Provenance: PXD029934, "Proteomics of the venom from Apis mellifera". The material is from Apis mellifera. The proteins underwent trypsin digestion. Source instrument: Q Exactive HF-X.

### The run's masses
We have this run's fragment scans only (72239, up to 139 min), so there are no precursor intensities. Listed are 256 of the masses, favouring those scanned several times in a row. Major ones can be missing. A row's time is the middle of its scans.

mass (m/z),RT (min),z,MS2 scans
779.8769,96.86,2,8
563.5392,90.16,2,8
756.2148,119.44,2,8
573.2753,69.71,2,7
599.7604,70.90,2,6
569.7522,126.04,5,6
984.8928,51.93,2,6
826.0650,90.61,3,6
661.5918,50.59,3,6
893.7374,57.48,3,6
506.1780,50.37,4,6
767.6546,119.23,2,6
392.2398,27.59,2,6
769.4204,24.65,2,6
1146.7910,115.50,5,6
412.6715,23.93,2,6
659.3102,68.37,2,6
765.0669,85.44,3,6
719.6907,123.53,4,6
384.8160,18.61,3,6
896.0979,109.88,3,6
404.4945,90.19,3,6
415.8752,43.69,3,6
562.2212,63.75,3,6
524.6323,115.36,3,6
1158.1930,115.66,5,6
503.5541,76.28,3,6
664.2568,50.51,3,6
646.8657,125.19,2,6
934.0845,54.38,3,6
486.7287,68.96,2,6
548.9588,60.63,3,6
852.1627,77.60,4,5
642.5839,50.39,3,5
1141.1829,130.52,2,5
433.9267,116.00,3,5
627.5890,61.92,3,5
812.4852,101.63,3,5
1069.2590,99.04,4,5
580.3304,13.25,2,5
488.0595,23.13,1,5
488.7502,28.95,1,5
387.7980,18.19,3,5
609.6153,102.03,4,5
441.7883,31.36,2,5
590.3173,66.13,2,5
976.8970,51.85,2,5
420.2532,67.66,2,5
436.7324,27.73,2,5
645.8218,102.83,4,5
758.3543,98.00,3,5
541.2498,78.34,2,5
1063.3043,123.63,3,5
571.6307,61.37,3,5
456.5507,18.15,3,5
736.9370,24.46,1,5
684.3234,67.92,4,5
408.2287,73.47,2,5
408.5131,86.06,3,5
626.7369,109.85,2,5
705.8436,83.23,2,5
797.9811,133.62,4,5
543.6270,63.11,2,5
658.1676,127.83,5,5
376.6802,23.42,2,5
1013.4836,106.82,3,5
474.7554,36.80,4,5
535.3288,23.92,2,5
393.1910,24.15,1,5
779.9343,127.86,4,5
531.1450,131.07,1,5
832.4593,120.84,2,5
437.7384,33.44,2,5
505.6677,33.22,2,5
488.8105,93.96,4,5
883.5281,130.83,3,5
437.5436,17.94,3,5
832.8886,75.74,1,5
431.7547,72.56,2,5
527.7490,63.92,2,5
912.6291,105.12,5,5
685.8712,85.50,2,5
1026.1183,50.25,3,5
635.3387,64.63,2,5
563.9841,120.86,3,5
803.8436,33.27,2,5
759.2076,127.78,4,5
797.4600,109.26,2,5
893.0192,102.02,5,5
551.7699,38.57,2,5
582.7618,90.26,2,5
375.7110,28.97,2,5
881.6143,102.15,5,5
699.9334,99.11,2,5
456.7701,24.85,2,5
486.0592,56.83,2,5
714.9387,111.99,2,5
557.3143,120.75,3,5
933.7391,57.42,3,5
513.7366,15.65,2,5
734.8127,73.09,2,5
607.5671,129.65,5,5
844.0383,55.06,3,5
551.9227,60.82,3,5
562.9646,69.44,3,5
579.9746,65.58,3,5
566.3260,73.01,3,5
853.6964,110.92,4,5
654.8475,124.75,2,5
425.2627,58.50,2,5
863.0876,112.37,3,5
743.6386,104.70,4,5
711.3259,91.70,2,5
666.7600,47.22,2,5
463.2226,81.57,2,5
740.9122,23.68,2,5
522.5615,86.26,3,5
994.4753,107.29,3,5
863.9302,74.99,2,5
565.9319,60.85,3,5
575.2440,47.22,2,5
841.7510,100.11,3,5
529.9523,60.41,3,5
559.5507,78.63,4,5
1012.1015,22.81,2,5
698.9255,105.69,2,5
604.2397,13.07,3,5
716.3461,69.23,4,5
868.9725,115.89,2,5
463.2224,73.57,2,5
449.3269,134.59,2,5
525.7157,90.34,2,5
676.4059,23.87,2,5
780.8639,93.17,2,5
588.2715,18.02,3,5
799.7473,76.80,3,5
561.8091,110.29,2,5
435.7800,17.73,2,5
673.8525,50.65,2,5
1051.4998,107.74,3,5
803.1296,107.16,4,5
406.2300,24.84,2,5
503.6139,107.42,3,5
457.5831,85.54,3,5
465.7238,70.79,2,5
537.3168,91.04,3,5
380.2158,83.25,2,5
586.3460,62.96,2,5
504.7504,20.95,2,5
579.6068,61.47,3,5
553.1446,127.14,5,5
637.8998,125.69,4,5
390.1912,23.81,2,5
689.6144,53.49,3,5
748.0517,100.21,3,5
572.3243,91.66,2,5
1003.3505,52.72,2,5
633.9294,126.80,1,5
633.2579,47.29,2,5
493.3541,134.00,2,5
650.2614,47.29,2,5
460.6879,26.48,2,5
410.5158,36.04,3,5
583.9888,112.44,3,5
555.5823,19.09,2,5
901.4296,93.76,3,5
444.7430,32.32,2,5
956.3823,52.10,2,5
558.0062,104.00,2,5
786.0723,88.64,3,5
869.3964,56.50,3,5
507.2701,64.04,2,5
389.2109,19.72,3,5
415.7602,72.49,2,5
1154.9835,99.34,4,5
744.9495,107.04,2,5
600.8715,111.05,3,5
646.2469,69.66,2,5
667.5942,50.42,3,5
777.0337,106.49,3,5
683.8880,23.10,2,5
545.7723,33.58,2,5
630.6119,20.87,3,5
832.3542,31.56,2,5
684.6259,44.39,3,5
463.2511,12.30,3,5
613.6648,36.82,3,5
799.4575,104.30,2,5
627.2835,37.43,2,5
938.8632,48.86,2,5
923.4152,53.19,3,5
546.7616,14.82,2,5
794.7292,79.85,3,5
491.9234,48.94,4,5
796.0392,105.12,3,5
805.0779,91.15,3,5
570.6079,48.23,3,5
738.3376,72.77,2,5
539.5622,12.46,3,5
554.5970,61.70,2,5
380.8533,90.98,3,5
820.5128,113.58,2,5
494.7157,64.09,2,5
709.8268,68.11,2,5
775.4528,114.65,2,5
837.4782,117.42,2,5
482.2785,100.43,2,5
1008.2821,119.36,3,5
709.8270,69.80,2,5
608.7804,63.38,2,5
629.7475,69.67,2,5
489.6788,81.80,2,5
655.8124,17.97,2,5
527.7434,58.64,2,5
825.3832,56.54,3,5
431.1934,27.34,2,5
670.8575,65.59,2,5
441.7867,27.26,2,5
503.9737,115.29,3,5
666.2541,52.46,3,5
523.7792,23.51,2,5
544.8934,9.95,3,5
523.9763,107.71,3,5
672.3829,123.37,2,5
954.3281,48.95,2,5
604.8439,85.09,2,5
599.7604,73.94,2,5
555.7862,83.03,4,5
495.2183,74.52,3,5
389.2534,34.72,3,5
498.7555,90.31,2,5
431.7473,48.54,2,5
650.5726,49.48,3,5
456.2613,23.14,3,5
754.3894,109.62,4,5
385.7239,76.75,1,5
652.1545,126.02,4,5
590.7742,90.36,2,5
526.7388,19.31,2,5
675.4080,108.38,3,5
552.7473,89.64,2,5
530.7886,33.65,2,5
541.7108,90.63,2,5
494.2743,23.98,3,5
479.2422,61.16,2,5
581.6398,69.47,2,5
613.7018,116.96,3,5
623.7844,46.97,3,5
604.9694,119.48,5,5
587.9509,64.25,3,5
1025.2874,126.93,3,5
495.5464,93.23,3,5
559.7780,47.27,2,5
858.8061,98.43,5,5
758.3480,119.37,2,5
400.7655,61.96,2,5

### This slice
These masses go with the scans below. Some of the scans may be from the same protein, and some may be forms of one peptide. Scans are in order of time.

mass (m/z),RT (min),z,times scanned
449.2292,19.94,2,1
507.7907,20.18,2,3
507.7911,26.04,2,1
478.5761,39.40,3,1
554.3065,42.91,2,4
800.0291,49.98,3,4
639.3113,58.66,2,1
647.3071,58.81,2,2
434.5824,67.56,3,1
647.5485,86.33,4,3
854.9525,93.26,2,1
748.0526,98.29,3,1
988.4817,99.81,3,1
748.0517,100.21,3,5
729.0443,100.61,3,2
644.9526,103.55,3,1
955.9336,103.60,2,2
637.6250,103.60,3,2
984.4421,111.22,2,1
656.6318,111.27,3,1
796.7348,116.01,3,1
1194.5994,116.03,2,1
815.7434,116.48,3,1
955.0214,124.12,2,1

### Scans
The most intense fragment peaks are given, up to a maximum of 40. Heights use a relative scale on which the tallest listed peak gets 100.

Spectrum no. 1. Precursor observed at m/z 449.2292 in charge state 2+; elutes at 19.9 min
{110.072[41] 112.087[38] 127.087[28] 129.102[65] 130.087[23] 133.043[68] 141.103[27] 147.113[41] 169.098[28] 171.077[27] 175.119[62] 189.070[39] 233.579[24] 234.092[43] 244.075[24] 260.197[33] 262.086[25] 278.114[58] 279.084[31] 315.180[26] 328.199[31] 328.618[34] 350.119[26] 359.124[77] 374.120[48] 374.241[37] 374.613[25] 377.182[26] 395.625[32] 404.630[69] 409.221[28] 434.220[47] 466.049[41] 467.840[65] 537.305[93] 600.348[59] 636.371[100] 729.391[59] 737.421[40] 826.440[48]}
Explained peaks: {"147.113": "y1 +K", "260.197": "y2 +I", "374.241": "y3 +N", "537.305": "y4 +Y", "636.371": "y5 +V", "737.421": "y6 +T", "262.086": "b2 +C(cam)T", "129.102": "y1-18", "130.087": "y1-17", "244.075": "b2-18", "133.043": "a1", "234.092": "a2", "377.182": "internal VYN"}
Rank 1: C(cam)TVYNIK - 99%

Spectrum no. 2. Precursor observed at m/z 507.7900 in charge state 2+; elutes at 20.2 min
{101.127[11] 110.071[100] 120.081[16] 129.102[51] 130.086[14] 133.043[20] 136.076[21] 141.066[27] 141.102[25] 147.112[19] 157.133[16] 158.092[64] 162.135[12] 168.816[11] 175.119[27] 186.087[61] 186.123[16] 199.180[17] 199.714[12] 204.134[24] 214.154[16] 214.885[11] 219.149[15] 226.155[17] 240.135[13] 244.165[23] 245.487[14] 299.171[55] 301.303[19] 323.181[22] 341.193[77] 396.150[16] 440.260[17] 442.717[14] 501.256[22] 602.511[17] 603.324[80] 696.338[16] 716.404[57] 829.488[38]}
Explained peaks: {"147.112": "y1 +K", "341.193": "y2 +H(cam)", "440.260": "y3 +V", "603.324": "y4 +Y", "716.404": "y5 +I", "829.488": "y6 +L", "186.087": "b2 +NA", "299.171": "b3 +L", "129.102": "y1-18", "130.086": "y1-17", "323.181": "y2-18", "158.092": "a2", "110.071": "imm H", "136.076": "imm Y"}
Rank 1: NALIYVH(cam)K - 75% or something else - 25%

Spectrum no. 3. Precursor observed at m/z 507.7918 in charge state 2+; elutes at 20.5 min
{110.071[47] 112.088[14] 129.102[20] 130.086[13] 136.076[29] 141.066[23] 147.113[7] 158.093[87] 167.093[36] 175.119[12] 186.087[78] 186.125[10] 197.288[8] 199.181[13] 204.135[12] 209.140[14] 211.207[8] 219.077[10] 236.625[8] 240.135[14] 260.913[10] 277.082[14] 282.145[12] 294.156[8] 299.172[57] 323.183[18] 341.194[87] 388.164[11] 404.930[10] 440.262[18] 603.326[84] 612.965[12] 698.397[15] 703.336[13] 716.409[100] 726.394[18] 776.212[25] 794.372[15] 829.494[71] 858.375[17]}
Explained peaks: {"147.113": "y1 +K", "341.194": "y2 +H(cam)", "440.262": "y3 +V", "603.326": "y4 +Y", "716.409": "y5 +I", "829.494": "y6 +L", "186.087": "b2 +NA", "299.172": "b3 +L", "129.102": "y1-18", "130.086": "y1-17", "323.183": "y2-18", "282.145": "b3-17", "158.093": "a2", "294.156": "internal VH(cam)", "110.071": "imm H", "136.076": "imm Y"}
Rank 1: NALIYVH(cam)K - 75% or something else - 25%

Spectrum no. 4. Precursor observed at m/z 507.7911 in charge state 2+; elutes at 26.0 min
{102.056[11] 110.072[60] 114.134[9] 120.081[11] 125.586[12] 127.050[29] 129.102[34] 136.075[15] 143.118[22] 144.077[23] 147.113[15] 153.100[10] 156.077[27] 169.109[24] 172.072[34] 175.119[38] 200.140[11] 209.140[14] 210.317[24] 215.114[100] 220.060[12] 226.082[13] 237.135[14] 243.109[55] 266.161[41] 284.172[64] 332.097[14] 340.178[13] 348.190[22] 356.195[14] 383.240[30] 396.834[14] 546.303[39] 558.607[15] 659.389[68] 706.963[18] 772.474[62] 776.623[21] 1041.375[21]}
Explained peaks: {"147.113": "y1 +K", "284.172": "y2 +H", "383.240": "y3 +V", "546.303": "y4 +Y", "659.389": "y5 +I", "772.474": "y6 +L", "172.072": "b1 +(cam)-N", "243.109": "b2 +A", "356.195": "b3 +L", "129.102": "y1-18", "266.161": "y2-18", "226.082": "b2-17", "144.077": "a1", "215.114": "a2", "209.140": "internal VH-28", "237.135": "internal VH", "110.072": "imm H", "136.075": "imm Y"}
Rank 1: (cam)-NALIYVHK - 85% or something else - 15%

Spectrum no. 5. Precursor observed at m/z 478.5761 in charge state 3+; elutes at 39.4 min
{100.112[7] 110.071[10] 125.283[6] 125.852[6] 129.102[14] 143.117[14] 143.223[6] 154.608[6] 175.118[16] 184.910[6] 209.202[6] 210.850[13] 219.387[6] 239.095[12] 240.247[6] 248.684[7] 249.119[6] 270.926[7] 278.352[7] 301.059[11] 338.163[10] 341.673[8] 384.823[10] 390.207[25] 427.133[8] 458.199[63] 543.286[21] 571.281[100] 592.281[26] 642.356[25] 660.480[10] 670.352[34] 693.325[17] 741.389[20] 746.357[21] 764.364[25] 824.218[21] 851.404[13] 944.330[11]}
Explained peaks: {"175.118": "y1 +R", "390.207": "y3 +TN", "592.281": "y4 +W(ox)", "693.325": "y5 +T", "764.364": "y6 +A", "458.199": "b4", "571.281": "b5 +I", "670.352": "b6 +V", "741.389": "b7 +A", "338.163": "y5-18^2", "746.357": "y6-18", "543.286": "a5", "642.356": "a6"}
Rank 1: RDGEIVATW(ox)TNR - 90%

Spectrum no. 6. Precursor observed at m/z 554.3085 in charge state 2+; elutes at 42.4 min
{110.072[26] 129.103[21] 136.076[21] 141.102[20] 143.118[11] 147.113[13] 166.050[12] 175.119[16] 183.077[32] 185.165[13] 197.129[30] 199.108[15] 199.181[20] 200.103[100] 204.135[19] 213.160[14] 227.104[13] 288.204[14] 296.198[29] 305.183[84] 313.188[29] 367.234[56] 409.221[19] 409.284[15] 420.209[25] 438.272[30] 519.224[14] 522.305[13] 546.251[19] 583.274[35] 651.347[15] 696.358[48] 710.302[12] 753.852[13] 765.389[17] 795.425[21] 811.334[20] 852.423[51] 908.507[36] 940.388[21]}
Explained peaks: {"204.135": "y1 +K(cam)", "305.183": "y2 +T", "420.209": "y3 +D", "583.274": "y4 +Y", "696.358": "y5 +L", "795.425": "y6 +V", "908.507": "y7 +L", "200.103": "b2 +AQ", "313.188": "b3 +L", "183.077": "b2-17", "185.165": "internal LV-28", "213.160": "internal LV", "136.076": "imm Y"}
Rank 1: AQLVLYDTK(cam) - 30% or AQLVLYD(cam)TK - 10% or something else - 60%

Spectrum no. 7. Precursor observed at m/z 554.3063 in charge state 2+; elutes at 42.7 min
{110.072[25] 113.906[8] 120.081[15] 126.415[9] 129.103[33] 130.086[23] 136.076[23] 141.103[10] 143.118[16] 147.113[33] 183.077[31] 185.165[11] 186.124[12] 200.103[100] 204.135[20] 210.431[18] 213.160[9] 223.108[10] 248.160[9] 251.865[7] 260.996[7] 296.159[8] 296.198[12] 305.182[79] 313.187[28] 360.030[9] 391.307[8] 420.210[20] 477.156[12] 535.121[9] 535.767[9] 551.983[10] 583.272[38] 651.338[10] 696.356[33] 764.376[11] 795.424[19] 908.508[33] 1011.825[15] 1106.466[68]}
Explained peaks: {"147.113": "y1 +K", "248.160": "y2 +T", "420.210": "y3 +D(cam)", "583.272": "y4 +Y", "696.356": "y5 +L", "795.424": "y6 +V", "908.508": "y7 +L", "200.103": "b2 +AQ", "313.187": "b3 +L", "129.103": "y1-18", "130.086": "y1-17", "183.077": "b2-17", "296.159": "b3-17", "185.165": "internal LV-28", "213.160": "internal LV", "136.076": "imm Y"}
Rank 1: AQLVLYD(cam)TK - 70% or something else - 30%

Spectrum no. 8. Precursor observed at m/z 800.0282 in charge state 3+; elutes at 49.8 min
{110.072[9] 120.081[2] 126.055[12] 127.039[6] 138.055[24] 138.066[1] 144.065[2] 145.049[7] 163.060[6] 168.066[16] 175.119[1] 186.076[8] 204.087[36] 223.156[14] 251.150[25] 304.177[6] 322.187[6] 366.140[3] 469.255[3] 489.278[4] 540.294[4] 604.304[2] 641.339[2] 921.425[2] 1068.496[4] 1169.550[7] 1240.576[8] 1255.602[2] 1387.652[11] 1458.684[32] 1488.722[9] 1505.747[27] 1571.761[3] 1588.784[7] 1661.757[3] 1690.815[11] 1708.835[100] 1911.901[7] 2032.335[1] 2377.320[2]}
Explained peaks: {"175.119": "y1 +R", "489.278": "y4 +TNV", "604.304": "y5 +D", "1255.602": "y11", "251.150": "b2 +HL", "322.187": "b3 +A", "469.255": "b4 +F", "540.294": "b5 +A", "641.339": "b6 +T", "304.177": "b3-18", "223.156": "a2", "138.055": "oxonium HexNAc fragment", "144.065": "oxonium HexNAc fragment", "168.066": "oxonium HexNAc-2H2O", "186.076": "oxonium HexNAc-H2O", "204.087": "oxonium HexNAc", "366.140": "oxonium HexHexNAc", "1505.747": "Y0", "1708.835": "Y1", "1911.901": "Y2", "110.072": "imm H", "120.081": "imm F"}
Rank 1: HLAFATFN(HexNAc2Hex3)DTNVR - 90%

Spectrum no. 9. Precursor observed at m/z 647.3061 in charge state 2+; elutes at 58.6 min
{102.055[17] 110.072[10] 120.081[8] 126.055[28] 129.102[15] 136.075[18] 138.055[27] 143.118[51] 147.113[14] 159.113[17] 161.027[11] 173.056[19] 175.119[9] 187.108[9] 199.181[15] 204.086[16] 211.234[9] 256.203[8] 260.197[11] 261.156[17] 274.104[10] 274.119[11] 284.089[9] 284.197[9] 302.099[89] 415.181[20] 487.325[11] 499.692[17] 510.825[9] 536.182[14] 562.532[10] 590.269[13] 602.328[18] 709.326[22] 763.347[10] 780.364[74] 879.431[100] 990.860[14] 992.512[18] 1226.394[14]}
Explained peaks: {"175.119": "y1 +R", "709.326": "y5", "780.364": "y6 +A", "879.431": "y7 +V", "992.512": "y8 +I", "173.056": "b2 +DG", "302.099": "b3 +E", "415.181": "b4 +I", "590.269": "y4-18", "284.089": "b3-18", "274.104": "a3", "284.197": "internal IVA", "102.055": "imm E"}
Rank 1: DGEIVATW(diox)TNR - 85% or something else - 15%

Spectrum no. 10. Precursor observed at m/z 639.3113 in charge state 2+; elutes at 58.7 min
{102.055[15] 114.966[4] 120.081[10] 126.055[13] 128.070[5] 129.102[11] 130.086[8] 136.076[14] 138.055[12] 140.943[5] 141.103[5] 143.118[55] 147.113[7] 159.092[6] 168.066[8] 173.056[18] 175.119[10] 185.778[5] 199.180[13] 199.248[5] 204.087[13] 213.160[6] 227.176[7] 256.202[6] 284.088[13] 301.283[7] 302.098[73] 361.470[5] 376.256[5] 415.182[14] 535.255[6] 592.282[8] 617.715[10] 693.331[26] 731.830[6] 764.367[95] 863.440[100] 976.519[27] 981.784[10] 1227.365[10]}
Relative to scan 5, this peptide measures about 156.10 Da lighter. Recurring here: that scan's y1, y4, y5 and y6. Moved by the same mass: that scan's b4 to 302.098 (b3 here), b5 to 415.182 (b4 here).
Explained peaks: {"175.119": "y1 +R", "592.282": "y4 +W(ox)TN", "693.331": "y5 +T", "764.367": "y6 +A", "863.440": "y7 +V", "976.519": "y8 +I", "173.056": "b2 +DG", "302.098": "b3 +E", "415.182": "b4 +I", "284.088": "b3-18", "213.160": "internal IV", "102.055": "imm E", "159.092": "imm W"}
Rank 1: DGEIVATW(ox)TNR - 70% or something else - 30%

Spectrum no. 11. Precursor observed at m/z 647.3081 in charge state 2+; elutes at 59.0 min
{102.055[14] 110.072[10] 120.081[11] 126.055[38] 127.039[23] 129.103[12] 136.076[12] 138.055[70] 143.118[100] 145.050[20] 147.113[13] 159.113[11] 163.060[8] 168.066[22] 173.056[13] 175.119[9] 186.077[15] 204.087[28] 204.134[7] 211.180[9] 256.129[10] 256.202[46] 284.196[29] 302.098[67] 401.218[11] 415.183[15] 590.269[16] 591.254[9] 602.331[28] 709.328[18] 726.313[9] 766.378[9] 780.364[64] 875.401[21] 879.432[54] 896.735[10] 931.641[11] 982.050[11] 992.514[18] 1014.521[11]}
The same precursor as scan 9 and at about the same time. Shared peaks include scan 9's b2, b3, b4, y1, y5, y6, y7 and y8.
Explained peaks: {"175.119": "y1 +R", "709.328": "y5", "780.364": "y6 +A", "879.432": "y7 +V", "992.514": "y8 +I", "173.056": "b2 +DG", "302.098": "b3 +E", "415.183": "b4 +I", "590.269": "y4-18", "591.254": "y4-17", "284.196": "internal IVA", "102.055": "imm E"}
Rank 1: DGEIVATW(diox)TNR - 85% or something else - 15%

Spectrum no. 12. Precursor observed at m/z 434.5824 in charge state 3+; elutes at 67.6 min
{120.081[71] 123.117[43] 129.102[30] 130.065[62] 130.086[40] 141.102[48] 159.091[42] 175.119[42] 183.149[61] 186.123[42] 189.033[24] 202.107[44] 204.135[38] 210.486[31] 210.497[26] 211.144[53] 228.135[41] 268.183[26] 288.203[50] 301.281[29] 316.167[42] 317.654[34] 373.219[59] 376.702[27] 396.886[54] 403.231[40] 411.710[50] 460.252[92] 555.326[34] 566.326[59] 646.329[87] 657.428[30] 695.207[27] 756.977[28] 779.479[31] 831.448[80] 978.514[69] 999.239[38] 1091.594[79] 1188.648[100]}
Explained peaks: {"175.119": "y1 +R", "373.219": "y3 +PT", "460.252": "y4 +S", "646.329": "y5 +W", "831.448": "y6 +K(cam)", "978.514": "y7 +F", "1091.594": "y8 +L", "1188.648": "y9 +P", "396.886": "y9^3", "211.144": "b2 +IP", "183.149": "a2", "120.081": "imm F", "159.091": "imm W"}
Rank 1: IPLFK(cam)WSPTR - 90%

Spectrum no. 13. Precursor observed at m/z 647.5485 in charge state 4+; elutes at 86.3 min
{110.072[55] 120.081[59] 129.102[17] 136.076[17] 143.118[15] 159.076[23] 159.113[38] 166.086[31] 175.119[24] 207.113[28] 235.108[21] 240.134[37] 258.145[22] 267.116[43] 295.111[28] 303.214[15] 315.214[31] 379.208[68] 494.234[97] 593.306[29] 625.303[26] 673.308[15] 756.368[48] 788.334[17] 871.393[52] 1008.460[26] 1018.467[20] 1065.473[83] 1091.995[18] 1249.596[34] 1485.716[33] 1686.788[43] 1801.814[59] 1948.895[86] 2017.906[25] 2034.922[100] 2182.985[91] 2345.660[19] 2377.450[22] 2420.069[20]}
Explained peaks: {"175.119": "y1 +R", "379.208": "y3 +GF", "494.234": "y4 +N(deam)", "593.306": "y5 +V", "756.368": "y6 +Y", "871.393": "y7 +D", "1008.460": "y8 +H", "1065.473": "y9 +G", "1249.596": "y11 +AI", "625.303": "y11^2", "1485.716": "y13 +HV", "1686.788": "y15 +NS", "1801.814": "y16 +D", "1948.895": "y17 +F", "1018.467": "y18^2 +S", "2182.985": "y19 +F", "1091.995": "y19^2", "159.076": "b2 +AS", "258.145": "b3 +V", "2017.906": "y18-18", "240.134": "b3-18", "207.113": "internal FS-28", "235.108": "internal FS", "267.116": "internal M(ox)F-28", "295.111": "internal M(ox)F", "110.072": "imm H", "120.081": "imm F", "136.076": "imm Y"}
Rank 1: ASVM(ox)FSFDNSHVAIGHDYVN(deam)GFR - 98%

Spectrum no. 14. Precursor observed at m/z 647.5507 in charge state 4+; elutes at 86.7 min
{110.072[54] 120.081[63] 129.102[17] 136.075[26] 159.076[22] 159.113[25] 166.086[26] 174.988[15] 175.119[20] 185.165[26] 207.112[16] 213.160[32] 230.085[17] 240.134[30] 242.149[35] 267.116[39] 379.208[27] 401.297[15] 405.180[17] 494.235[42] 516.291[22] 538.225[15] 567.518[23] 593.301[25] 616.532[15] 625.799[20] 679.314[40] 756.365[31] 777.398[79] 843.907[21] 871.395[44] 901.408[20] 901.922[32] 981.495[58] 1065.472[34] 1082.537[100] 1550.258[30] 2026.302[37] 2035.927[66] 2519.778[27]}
The same precursor as scan 13 and at about the same time. Recurring here: scan 13's b2, y1, y3, y4, y5, y6, y7 and y9.
Explained peaks: {"175.119": "y1 +R", "379.208": "y3 +GF", "494.235": "y4 +N(deam)", "593.301": "y5 +V", "756.365": "y6 +Y", "871.395": "y7 +D", "1065.472": "y9 +GH", "843.907": "y15^2", "901.408": "y16^2 +D", "2035.927": "y18 +SF", "679.314": "y18^3", "159.076": "b2 +AS", "405.180": "b4 +VM(ox)", "240.134": "b3-18", "242.149": "internal AIG", "110.072": "imm H", "120.081": "imm F", "136.075": "imm Y"}
Rank 1: ASVM(ox)FSFDNSHVAIGHDYVN(deam)GFR - 99%

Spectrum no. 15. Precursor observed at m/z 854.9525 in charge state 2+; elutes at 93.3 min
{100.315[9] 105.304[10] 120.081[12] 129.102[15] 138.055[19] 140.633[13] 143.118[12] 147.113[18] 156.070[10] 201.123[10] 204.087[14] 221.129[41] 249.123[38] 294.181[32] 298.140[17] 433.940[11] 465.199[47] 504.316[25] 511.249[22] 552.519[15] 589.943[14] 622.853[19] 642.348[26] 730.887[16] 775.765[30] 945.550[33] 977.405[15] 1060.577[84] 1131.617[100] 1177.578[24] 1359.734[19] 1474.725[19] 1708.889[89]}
Explained peaks: {"147.113": "y1 +K", "294.181": "y2 +F", "504.316": "y4 +PL", "945.550": "y8", "1060.577": "y9 +N(deam)", "1131.617": "y10 +A", "622.853": "y11^2 +I", "1359.734": "y12 +D", "730.887": "y13^2 +T", "249.123": "b2 +TF", "465.199": "b4 +TD", "129.102": "y1-18", "221.129": "a2", "1708.889": "prec", "120.081": "imm F"}
Rank 1: TFTDIAN(deam)GDRIPLFK - 99%

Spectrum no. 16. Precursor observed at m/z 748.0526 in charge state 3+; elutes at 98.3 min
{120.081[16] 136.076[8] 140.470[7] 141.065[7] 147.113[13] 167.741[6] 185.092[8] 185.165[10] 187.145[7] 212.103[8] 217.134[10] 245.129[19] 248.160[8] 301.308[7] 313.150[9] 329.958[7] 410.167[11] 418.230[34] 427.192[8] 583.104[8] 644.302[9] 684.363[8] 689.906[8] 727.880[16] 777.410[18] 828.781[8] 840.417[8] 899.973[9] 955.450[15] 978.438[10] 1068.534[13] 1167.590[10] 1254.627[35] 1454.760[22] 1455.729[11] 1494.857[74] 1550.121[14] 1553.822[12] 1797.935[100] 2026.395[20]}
Explained peaks: {"147.113": "y1 +K", "418.230": "y4 +PSS", "840.417": "y7 +LH(cam)D", "955.450": "y8 +D", "1068.534": "y9 +I", "1167.590": "y10 +V", "1254.627": "y11 +S", "684.363": "y12^2 +L", "1454.760": "y13 +S", "727.880": "y13^2", "1553.822": "y14 +V", "777.410": "y14^2", "1797.935": "y16 +PF", "212.103": "b3-18", "313.150": "b4-18", "427.192": "b5-18", "185.092": "internal PS", "217.134": "internal PF-28", "245.129": "internal PF", "120.081": "imm F"}
Rank 1: AGTTNPFVSLSVIDLH(cam)DPSSK - 45% or AGTTNPFVSLSVIDLHD(cam)PSSK - 25% or something else - 30%

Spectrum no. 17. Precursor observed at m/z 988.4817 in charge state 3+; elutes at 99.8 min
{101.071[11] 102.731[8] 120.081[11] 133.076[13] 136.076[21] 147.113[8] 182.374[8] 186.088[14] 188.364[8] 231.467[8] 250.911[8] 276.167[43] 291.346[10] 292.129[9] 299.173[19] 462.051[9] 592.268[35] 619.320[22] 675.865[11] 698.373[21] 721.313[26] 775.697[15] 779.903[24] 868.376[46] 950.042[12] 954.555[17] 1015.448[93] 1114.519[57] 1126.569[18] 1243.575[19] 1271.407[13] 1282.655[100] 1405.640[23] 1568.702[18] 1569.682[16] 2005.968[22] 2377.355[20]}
Explained peaks: {"276.167": "y2 +TR", "592.268": "y6", "721.313": "y7 +E", "868.376": "y8 +F", "1015.448": "y9 +F", "1114.519": "y10 +V", "1405.640": "y12 +YQ", "1568.702": "y13 +Y", "186.088": "b2 +NA", "299.173": "b3 +L", "1282.655": "b10", "698.373": "b11^2 +I", "779.903": "b12^2 +Y", "292.129": "internal YQ", "101.071": "imm Q", "120.081": "imm F", "136.076": "imm Y"}
Rank 1: NALIYVHK(glut)NDIYYQVFFEGGSDTR - 40% or something else - 60%

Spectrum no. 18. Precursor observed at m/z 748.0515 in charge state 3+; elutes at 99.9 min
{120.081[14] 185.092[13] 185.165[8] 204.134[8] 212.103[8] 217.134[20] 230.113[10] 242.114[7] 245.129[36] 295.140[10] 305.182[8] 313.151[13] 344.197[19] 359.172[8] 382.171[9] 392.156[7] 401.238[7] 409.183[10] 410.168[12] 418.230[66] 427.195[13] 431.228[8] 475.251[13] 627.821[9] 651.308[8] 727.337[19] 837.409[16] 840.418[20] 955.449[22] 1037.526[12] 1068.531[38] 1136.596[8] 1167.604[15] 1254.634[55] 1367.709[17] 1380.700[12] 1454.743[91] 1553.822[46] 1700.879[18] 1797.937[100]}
Explained peaks: {"418.230": "y4", "727.337": "y6 +H(cam)D", "840.418": "y7 +L", "955.449": "y8 +D", "1068.531": "y9 +I", "1167.604": "y10 +V", "1254.634": "y11 +S", "627.821": "y11^2", "1367.709": "y12 +L", "1454.743": "y13 +S", "1553.822": "y14 +V", "1700.879": "y15 +F", "1797.937": "y16 +P", "230.113": "b3 +AGT", "212.103": "b3-18", "313.151": "b4-18", "427.195": "b5-18", "185.092": "internal PS", "217.134": "internal PF-28", "245.129": "internal PF", "344.197": "internal PFV", "359.172": "internal NPF", "431.228": "internal PFVS", "120.081": "imm F"}
Rank 1: AGTTNPFVSLSVIDLH(cam)DPSSK - 35% or AGTTNPFVSLSVIDLHD(cam)PSSK - 20% or AGTTNPFVSLSVIDLHDPSSK(cam) - 20% or something else - 25%

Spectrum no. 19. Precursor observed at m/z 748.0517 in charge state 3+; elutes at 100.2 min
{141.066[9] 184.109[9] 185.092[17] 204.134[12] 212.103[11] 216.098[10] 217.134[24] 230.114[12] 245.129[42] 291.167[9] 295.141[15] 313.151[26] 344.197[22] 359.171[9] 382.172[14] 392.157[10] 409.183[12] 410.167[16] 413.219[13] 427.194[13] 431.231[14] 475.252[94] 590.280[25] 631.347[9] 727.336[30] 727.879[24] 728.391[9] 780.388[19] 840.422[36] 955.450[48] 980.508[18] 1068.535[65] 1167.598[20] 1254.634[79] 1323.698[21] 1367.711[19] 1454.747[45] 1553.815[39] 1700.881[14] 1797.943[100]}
Explained peaks: no assignments
Rank 1: not identified

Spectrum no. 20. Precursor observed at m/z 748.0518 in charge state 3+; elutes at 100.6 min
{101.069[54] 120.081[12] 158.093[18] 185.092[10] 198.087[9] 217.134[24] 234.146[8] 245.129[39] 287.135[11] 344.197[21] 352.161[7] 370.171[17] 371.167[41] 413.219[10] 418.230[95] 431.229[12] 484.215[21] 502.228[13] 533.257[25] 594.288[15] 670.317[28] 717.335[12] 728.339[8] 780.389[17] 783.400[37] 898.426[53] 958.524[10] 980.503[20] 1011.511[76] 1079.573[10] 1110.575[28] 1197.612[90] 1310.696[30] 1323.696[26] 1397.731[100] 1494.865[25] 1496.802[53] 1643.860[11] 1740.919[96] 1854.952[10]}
Explained peaks: {"234.146": "y2 +SK", "418.230": "y4 +PS", "533.257": "y5 +D", "670.317": "y6 +H", "783.400": "y7 +L", "898.426": "y8 +D", "1011.511": "y9 +I", "1110.575": "y10 +V", "1197.612": "y11 +S", "1310.696": "y12 +L", "1397.731": "y13 +S", "1496.802": "y14 +V", "1643.860": "y15 +F", "1740.919": "y16 +P", "1854.952": "y17 +N", "287.135": "b3 +(cam)-AGT", "502.228": "b5 +TN", "370.171": "b4-18", "484.215": "b5-18", "728.339": "b7-18", "101.069": "a1", "158.093": "a2", "185.092": "internal PS", "217.134": "internal PF-28", "245.129": "internal PF", "344.197": "internal PFV", "431.229": "internal PFVS", "120.081": "imm F"}
Rank 1: (cam)-AGTTNPFVSLSVIDLHDPSSK - 70% or something else - 30%

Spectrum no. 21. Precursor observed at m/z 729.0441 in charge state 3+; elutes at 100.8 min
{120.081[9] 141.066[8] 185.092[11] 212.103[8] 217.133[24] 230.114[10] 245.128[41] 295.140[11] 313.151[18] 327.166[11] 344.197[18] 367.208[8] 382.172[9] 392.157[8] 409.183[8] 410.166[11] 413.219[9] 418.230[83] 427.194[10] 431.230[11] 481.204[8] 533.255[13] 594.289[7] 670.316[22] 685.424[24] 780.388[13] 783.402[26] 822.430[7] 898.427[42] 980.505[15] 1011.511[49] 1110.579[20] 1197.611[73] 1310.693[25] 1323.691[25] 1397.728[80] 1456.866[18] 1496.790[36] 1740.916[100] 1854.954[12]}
Explained peaks: {"418.230": "y4", "533.255": "y5 +D", "670.316": "y6 +H", "783.402": "y7 +L", "898.427": "y8 +D", "1011.511": "y9 +I", "1110.579": "y10 +V", "1197.611": "y11 +S", "1310.693": "y12 +L", "1397.728": "y13 +S", "1496.790": "y14 +V", "822.430": "y15^2 +F", "1740.916": "y16 +P", "1854.954": "y17 +N", "230.114": "b3 +AGT", "212.103": "b3-18", "313.151": "b4-18", "427.194": "b5-18", "185.092": "internal PS", "217.133": "internal PF-28", "245.128": "internal PF", "344.197": "internal PFV", "431.230": "internal PFVS", "481.204": "internal DLHD", "120.081": "imm F"}
Rank 1: AGTTNPFVSLSVIDLHDPSSK - 99%

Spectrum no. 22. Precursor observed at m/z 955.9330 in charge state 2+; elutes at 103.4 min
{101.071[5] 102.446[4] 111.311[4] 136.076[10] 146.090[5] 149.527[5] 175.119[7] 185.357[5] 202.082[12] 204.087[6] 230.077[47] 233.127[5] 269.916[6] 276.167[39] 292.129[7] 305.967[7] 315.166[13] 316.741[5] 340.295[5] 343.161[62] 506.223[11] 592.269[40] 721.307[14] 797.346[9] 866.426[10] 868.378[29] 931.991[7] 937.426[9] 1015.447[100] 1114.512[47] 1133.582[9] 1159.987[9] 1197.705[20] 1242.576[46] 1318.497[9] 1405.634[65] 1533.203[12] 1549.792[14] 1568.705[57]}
Explained peaks: {"175.119": "y1 +R", "276.167": "y2 +T", "592.269": "y6", "721.307": "y7 +E", "868.378": "y8 +F", "1015.447": "y9 +F", "1114.512": "y10 +V", "1242.576": "y11 +Q", "1405.634": "y12 +Y", "1568.705": "y13 +Y", "230.077": "b2 +ND", "343.161": "b3 +I", "506.223": "b4 +Y", "797.346": "b6 +YQ", "202.082": "a2", "315.166": "a3", "292.129": "internal YQ", "101.071": "imm Q", "136.076": "imm Y"}
Rank 1: NDIYYQVFFEGGSDTR - 99%

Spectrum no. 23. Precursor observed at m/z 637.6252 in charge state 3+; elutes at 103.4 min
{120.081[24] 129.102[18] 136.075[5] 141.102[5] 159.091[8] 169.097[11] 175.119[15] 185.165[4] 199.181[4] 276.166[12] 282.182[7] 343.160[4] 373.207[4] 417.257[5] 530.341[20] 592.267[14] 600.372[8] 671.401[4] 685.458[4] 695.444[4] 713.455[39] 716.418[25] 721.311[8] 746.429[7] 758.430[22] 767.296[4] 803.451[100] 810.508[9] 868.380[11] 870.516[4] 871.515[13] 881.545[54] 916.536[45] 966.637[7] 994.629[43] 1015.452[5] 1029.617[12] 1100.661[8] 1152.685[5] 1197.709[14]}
Same neutral mass as scan 22, at another charge and at about the same time. Shared peaks include that scan's b3, y1, y2, y6, y7, y8 and y9.
Explained peaks: {"175.119": "y1 +R", "276.166": "y2 +T", "592.267": "y6", "721.311": "y7 +E", "868.380": "y8 +F", "1015.452": "y9 +F", "343.160": "b3 +NDI", "120.081": "imm F", "136.075": "imm Y"}
Rank 1: NDIYYQVFFEGGSDTR - 90%

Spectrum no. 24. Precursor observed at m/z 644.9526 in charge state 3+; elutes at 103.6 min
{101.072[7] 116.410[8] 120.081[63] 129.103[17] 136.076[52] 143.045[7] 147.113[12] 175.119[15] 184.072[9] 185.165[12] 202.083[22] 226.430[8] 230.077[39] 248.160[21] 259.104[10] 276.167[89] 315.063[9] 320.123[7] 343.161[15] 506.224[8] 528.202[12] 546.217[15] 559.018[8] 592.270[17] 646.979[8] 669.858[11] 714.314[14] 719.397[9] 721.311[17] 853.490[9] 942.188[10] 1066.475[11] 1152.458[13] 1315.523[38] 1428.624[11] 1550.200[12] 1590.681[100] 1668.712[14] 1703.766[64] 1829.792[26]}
Explained peaks: {"175.119": "y1 +R", "276.167": "y2 +T", "592.270": "y6", "714.314": "y12^2", "1590.681": "y13 +Y", "1703.766": "y14 +I", "230.077": "b2 +ND", "343.161": "b3 +I", "506.224": "b4 +Y", "202.083": "a2", "101.072": "imm Q", "120.081": "imm F", "136.076": "imm Y"}
Rank 1: NDIYYQVFFEGGSDTR and a sodium ion in place of a proton (+21.982 Da), position not fixed by the fragments - 40% or something else - 60%

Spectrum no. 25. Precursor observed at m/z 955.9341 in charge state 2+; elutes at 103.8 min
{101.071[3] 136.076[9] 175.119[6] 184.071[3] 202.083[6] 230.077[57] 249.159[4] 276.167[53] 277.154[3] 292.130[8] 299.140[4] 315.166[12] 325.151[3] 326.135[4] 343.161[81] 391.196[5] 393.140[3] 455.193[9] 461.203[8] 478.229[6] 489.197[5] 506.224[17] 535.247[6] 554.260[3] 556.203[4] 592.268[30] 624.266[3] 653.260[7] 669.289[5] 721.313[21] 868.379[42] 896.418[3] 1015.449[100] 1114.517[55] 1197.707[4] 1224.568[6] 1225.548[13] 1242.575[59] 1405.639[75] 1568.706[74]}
The same neutral mass as scan 23, in a different charge state and at about the same time. Shared peaks include that scan's b3, y1, y2, y6, y7, y8 and y9.
Explained peaks: {"175.119": "y1 +R", "276.167": "y2 +T", "391.196": "y3 +D", "478.229": "y4 +S", "535.247": "y5 +G", "592.268": "y6 +G", "721.313": "y7 +E", "868.379": "y8 +F", "1015.449": "y9 +F", "1114.517": "y10 +V", "1242.575": "y11 +Q", "1405.639": "y12 +Y", "1568.706": "y13 +Y", "230.077": "b2 +ND", "343.161": "b3 +I", "506.224": "b4 +Y", "669.289": "b5 +Y", "896.418": "b7 +QV", "461.203": "y4-17", "1224.568": "y11-18", "1225.548": "y11-17", "325.151": "b3-18", "326.135": "b3-17", "489.197": "b4-17", "202.083": "a2", "315.166": "a3", "249.159": "internal IY-28", "277.154": "internal IY", "292.130": "internal YQ", "455.193": "internal YYQ", "554.260": "internal YYQV", "101.071": "imm Q", "136.076": "imm Y"}
Rank 1: NDIYYQVFFEGGSDTR - 99%

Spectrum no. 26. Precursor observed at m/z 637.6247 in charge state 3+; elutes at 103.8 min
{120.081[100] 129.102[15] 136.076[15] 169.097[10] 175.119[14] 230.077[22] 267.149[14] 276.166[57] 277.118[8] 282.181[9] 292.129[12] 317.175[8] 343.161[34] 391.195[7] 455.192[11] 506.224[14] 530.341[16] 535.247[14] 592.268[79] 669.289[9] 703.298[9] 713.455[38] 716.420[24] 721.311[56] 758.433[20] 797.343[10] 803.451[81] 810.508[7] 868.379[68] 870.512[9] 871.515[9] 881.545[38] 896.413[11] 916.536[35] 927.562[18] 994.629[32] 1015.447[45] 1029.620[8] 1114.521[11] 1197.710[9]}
Same neutral mass as scan 22, in a different charge state and at about the same time. Recurring here: that scan's b6, y1, y2, y6, y7, y8, y9 and y10.
Explained peaks: {"175.119": "y1 +R", "276.166": "y2 +T", "391.195": "y3 +D", "535.247": "y5 +GS", "592.268": "y6 +G", "721.311": "y7 +E", "868.379": "y8 +F", "1015.447": "y9 +F", "1114.521": "y10 +V", "230.077": "b2 +ND", "343.161": "b3 +I", "506.224": "b4 +Y", "669.289": "b5 +Y", "797.343": "b6 +Q", "896.413": "b7 +V", "703.298": "y7-18", "277.118": "internal FE", "292.129": "internal YQ", "455.192": "internal YYQ", "120.081": "imm F", "136.076": "imm Y"}
Rank 1: NDIYYQVFFEGGSDTR - 99%

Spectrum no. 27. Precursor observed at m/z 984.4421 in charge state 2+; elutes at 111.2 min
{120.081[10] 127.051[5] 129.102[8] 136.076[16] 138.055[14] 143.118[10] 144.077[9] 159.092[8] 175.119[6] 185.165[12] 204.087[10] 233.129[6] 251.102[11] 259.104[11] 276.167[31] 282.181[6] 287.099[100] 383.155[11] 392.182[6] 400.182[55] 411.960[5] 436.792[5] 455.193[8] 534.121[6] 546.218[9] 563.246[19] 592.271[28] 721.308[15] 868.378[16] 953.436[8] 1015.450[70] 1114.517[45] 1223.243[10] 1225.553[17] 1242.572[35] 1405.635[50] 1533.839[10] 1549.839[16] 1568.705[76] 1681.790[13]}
Explained peaks: {"175.119": "y1 +R", "276.167": "y2 +T", "592.271": "y6", "721.308": "y7 +E", "868.378": "y8 +F", "1015.450": "y9 +F", "1114.517": "y10 +V", "1242.572": "y11 +Q", "1405.635": "y12 +Y", "1568.705": "y13 +Y", "1681.790": "y14 +I", "287.099": "b2 +ND(cam)", "400.182": "b3 +I", "563.246": "b4 +Y", "953.436": "b7 +YQV", "1225.553": "y11-17", "383.155": "b3-17", "546.218": "b4-17", "259.104": "a2", "455.193": "internal YYQ", "120.081": "imm F", "136.076": "imm Y"}
Rank 1: ND(cam)IYYQVFFEGGSDTR - 40% or (cam)-NDIYYQVFFEGGSDTR - 30% or something else - 30%

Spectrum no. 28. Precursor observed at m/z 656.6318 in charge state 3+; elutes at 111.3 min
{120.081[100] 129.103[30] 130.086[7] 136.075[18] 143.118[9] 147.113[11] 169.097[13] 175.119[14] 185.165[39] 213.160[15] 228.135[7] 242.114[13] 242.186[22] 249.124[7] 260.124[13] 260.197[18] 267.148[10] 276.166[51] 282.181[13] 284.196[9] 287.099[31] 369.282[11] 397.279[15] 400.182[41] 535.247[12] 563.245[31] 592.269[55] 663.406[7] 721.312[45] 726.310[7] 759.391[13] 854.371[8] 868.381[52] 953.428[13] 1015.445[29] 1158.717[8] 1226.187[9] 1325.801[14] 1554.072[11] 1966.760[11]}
Against scan 23, the neutral mass is about 57.02 Da heavier. Recurring here: scan 23's y1, y2, y6, y7, y8 and y9. Shifted by that mass: scan 23's b3 to 400.182.
Explained peaks: {"175.119": "y1 +R", "276.166": "y2 +T", "535.247": "y5 +GSD", "592.269": "y6 +G", "721.312": "y7 +E", "868.381": "y8 +F", "1015.445": "y9 +F", "287.099": "b2 +(cam)-ND", "400.182": "b3 +I", "563.245": "b4 +Y", "726.310": "b5 +Y", "854.371": "b6 +Q", "953.428": "b7 +V", "228.135": "internal QV", "120.081": "imm F", "136.075": "imm Y"}
Rank 1: (cam)-NDIYYQVFFEGGSDTR - 55% or ND(cam)IYYQVFFEGGSDTR - 15% or something else - 30%

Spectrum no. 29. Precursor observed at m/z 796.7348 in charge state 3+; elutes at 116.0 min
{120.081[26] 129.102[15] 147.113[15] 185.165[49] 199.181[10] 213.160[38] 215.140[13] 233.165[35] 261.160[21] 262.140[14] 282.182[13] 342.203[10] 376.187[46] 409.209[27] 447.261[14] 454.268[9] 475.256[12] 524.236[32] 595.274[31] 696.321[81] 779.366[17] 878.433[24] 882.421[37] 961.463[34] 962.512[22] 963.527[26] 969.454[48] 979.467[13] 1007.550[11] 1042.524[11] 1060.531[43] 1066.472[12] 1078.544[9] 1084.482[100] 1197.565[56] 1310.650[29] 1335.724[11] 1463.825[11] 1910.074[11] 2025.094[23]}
Explained peaks: {"147.113": "y1 +K", "262.140": "y2 +D", "409.209": "y3 +F", "524.236": "y4 +D", "595.274": "y5 +A", "696.321": "y6 +T", "882.421": "y8 +SV", "969.454": "y9 +S", "1084.482": "y10 +D", "1197.565": "y11 +L", "1310.650": "y12 +L", "261.160": "b2 +LF", "376.187": "b3 +D", "475.256": "b4 +V", "878.433": "b9", "979.467": "b10 +T", "1078.544": "b11 +V", "129.102": "y1-18", "1066.472": "y10-18", "961.463": "b10-18", "1060.531": "b11-18", "233.165": "a2", "447.261": "a4", "185.165": "internal VL-28", "213.160": "internal VL", "342.203": "internal LLD", "120.081": "imm F"}
Rank 1: LFDVTTGSGTVLLDSSVTADFDK - 99%

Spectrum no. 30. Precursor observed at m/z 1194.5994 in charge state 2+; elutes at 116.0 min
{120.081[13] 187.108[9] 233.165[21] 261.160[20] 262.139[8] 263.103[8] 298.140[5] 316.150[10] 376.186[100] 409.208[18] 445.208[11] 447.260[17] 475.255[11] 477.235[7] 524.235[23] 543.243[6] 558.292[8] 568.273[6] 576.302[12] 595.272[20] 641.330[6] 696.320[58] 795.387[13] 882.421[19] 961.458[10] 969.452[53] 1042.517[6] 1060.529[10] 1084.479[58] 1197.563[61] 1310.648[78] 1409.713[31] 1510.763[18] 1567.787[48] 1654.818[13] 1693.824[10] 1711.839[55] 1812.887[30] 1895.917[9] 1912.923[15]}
Same neutral mass as scan 29, in a different charge state and at about the same time. Recurring here: that scan's y4, y5, y6, y8, y9, y10, y11 and y12.
Explained peaks: {"262.139": "y2 +DK", "409.208": "y3 +F", "524.235": "y4 +D", "595.272": "y5 +A", "696.320": "y6 +T", "795.387": "y7 +V", "882.421": "y8 +S", "969.452": "y9 +S", "1084.479": "y10 +D", "1197.563": "y11 +L", "1310.648": "y12 +L", "1409.713": "y13 +V", "1510.763": "y14 +T", "1567.787": "y15 +G", "1654.818": "y16 +S", "1711.839": "y17 +G", "1812.887": "y18 +T", "261.160": "b2 +LF", "376.186": "b3 +D", "475.255": "b4 +V", "576.302": "b5 +T", "1693.824": "y17-18", "1895.917": "y19-18", "558.292": "b5-18", "961.458": "b10-18", "1060.529": "b11-18", "233.165": "a2", "447.260": "a4", "187.108": "internal SV", "263.103": "internal FD", "298.140": "internal DVT-18", "316.150": "internal DVT", "120.081": "imm F"}
Rank 1: LFDVTTGSGTVLLDSSVTADFDK - 99%

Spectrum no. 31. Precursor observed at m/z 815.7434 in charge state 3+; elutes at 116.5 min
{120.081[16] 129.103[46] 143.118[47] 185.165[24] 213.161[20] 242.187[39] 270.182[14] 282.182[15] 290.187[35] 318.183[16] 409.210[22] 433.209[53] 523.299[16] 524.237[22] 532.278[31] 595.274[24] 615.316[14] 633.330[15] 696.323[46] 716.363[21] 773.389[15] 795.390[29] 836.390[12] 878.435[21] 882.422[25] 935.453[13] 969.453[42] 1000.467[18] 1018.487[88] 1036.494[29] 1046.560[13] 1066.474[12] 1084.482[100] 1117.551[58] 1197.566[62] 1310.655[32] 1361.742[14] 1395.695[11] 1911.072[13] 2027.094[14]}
Relative to scan 30, the neutral mass is about 57.02 Da heavier. The peaks in common include that scan's y5, y6, y7, y8, y9, y10, y11 and y12. Moved by the same mass: scan 30's b2 to 318.183, b3 to 433.209, b4 to 532.278, b5 to 633.330.
Explained peaks: {"409.210": "y3 +FDK", "524.237": "y4 +D", "595.274": "y5 +A", "696.323": "y6 +T", "795.390": "y7 +V", "882.422": "y8 +S", "969.453": "y9 +S", "1084.482": "y10 +D", "1197.566": "y11 +L", "1310.655": "y12 +L", "318.183": "b2 +(cam)-LF", "433.209": "b3 +D", "532.278": "b4 +V", "633.330": "b5 +T", "878.435": "b8 +TGS", "935.453": "b9 +G", "1036.494": "b10 +T", "1361.742": "b13 +VLL", "129.103": "y1-18", "1066.474": "y10-18", "615.316": "b5-18", "716.363": "b6-18", "773.389": "b7-18", "1018.487": "b10-18", "1117.551": "b11-18", "143.118": "a1", "290.187": "a2", "185.165": "internal VL-28", "213.161": "internal VL", "120.081": "imm F"}
Rank 1: (cam)-LFDVTTGSGTVLLDSSVTADFDK - 70% or something else - 30%

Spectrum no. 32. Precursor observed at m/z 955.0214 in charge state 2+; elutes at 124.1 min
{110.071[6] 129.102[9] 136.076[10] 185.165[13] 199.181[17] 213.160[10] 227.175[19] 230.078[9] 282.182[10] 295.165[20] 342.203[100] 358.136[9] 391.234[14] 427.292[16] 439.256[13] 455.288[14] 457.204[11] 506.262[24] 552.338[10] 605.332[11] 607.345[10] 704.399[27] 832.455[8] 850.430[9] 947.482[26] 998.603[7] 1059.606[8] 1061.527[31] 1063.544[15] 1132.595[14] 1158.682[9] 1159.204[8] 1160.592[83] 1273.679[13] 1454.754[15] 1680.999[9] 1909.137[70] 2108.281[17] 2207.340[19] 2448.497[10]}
Explained peaks: {"295.165": "y2 +LY", "850.430": "y8", "1454.754": "y14", "227.175": "b2 +LI", "342.203": "b3 +D", "455.288": "b4 +L", "552.338": "b5 +P", "1059.606": "b10", "1158.682": "b11 +V", "199.181": "a2", "427.292": "a4", "358.136": "internal GADN", "391.234": "internal PPPV", "439.256": "internal IDLP", "506.262": "internal PPPVD", "605.332": "internal PPPVDV", "607.345": "internal PPVDVV", "136.076": "imm Y"}
Rank 1: LIDLPPPVDVVGADNVLY - 90%

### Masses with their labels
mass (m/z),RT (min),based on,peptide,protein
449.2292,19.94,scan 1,C(cam)TVYNIK,Venom dipeptidyl peptidase 4 (B2D0J4)
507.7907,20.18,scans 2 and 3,NALIYVH(cam)K (uncertain),"Venom dipeptidyl peptidase 4 (B2D0J4), if the peptide is right"
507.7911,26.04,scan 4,(cam)-NALIYVHK,Venom dipeptidyl peptidase 4 (B2D0J4)
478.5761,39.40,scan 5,RDGEIVATW(ox)TNR,Venom dipeptidyl peptidase 4 (B2D0J4)
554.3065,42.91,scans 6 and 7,AQLVLYD(cam)TK (uncertain),"Venom dipeptidyl peptidase 4 (B2D0J4), if the peptide is right"
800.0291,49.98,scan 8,HLAFATFN(HexNAc2Hex3)DTNVR,Venom dipeptidyl peptidase 4 (B2D0J4)
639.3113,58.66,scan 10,DGEIVATW(ox)TNR (uncertain),"Venom dipeptidyl peptidase 4 (B2D0J4), if the peptide is right"
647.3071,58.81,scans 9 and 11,DGEIVATW(diox)TNR,Venom dipeptidyl peptidase 4 (B2D0J4)
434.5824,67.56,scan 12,IPLFK(cam)WSPTR,Venom dipeptidyl peptidase 4 (B2D0J4)
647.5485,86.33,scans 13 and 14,ASVM(ox)FSFDNSHVAIGHDYVN(deam)GFR,Venom dipeptidyl peptidase 4 (B2D0J4)
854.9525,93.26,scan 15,TFTDIAN(deam)GDRIPLFK,Venom dipeptidyl peptidase 4 (B2D0J4)
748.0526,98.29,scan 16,AGTTNPFVSLSVIDLH(cam)DPSSK (only a guess),"Venom dipeptidyl peptidase 4 (B2D0J4), if the peptide is right"
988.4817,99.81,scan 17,NALIYVHK(glut)NDIYYQVFFEGGSDTR (only a guess),"Venom dipeptidyl peptidase 4 (B2D0J4), if the peptide is right"
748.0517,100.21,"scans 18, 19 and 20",(cam)-AGTTNPFVSLSVIDLHDPSSK (uncertain),"Venom dipeptidyl peptidase 4 (B2D0J4), if the peptide is right"
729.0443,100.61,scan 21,AGTTNPFVSLSVIDLHDPSSK,Venom dipeptidyl peptidase 4 (B2D0J4)
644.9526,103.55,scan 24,"NDIYYQVFFEGGSDTR, carrying a sodium ion in place of a proton (+21.982 Da) at an undetermined site (only a guess)","Venom dipeptidyl peptidase 4 (B2D0J4), if the peptide is right"
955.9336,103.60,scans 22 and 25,NDIYYQVFFEGGSDTR,Venom dipeptidyl peptidase 4 (B2D0J4)
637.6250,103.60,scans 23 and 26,NDIYYQVFFEGGSDTR,Venom dipeptidyl peptidase 4 (B2D0J4)
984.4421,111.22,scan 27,ND(cam)IYYQVFFEGGSDTR (only a guess),"Venom dipeptidyl peptidase 4 (B2D0J4), if the peptide is right"
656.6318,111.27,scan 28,(cam)-NDIYYQVFFEGGSDTR (uncertain),"Venom dipeptidyl peptidase 4 (B2D0J4), if the peptide is right"
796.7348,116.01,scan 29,LFDVTTGSGTVLLDSSVTADFDK,Venom dipeptidyl peptidase 4 (B2D0J4)
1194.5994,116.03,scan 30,LFDVTTGSGTVLLDSSVTADFDK,Venom dipeptidyl peptidase 4 (B2D0J4)
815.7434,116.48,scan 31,(cam)-LFDVTTGSGTVLLDSSVTADFDK (uncertain),"Venom dipeptidyl peptidase 4 (B2D0J4), if the peptide is right"
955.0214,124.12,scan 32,LIDLPPPVDVVGADNVLY,Venom dipeptidyl peptidase 4 (B2D0J4)

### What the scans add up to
- Scans 1, 4, 5, 8, 9, 11, 12, 13, 14, 15, 21, 22, 23, 25, 26, 29, 30 and 32: 12 peptides of Venom dipeptidyl peptidase 4 (B2D0J4). These scans cover residues 89-134, 141-147, 150-193, 232-244, 272-310 and 316-327 of its 775 residues. Scans 2, 3, 6, 7, 10, 16, 17, 18, 20, 24, 27, 28 and 31 may belong here too.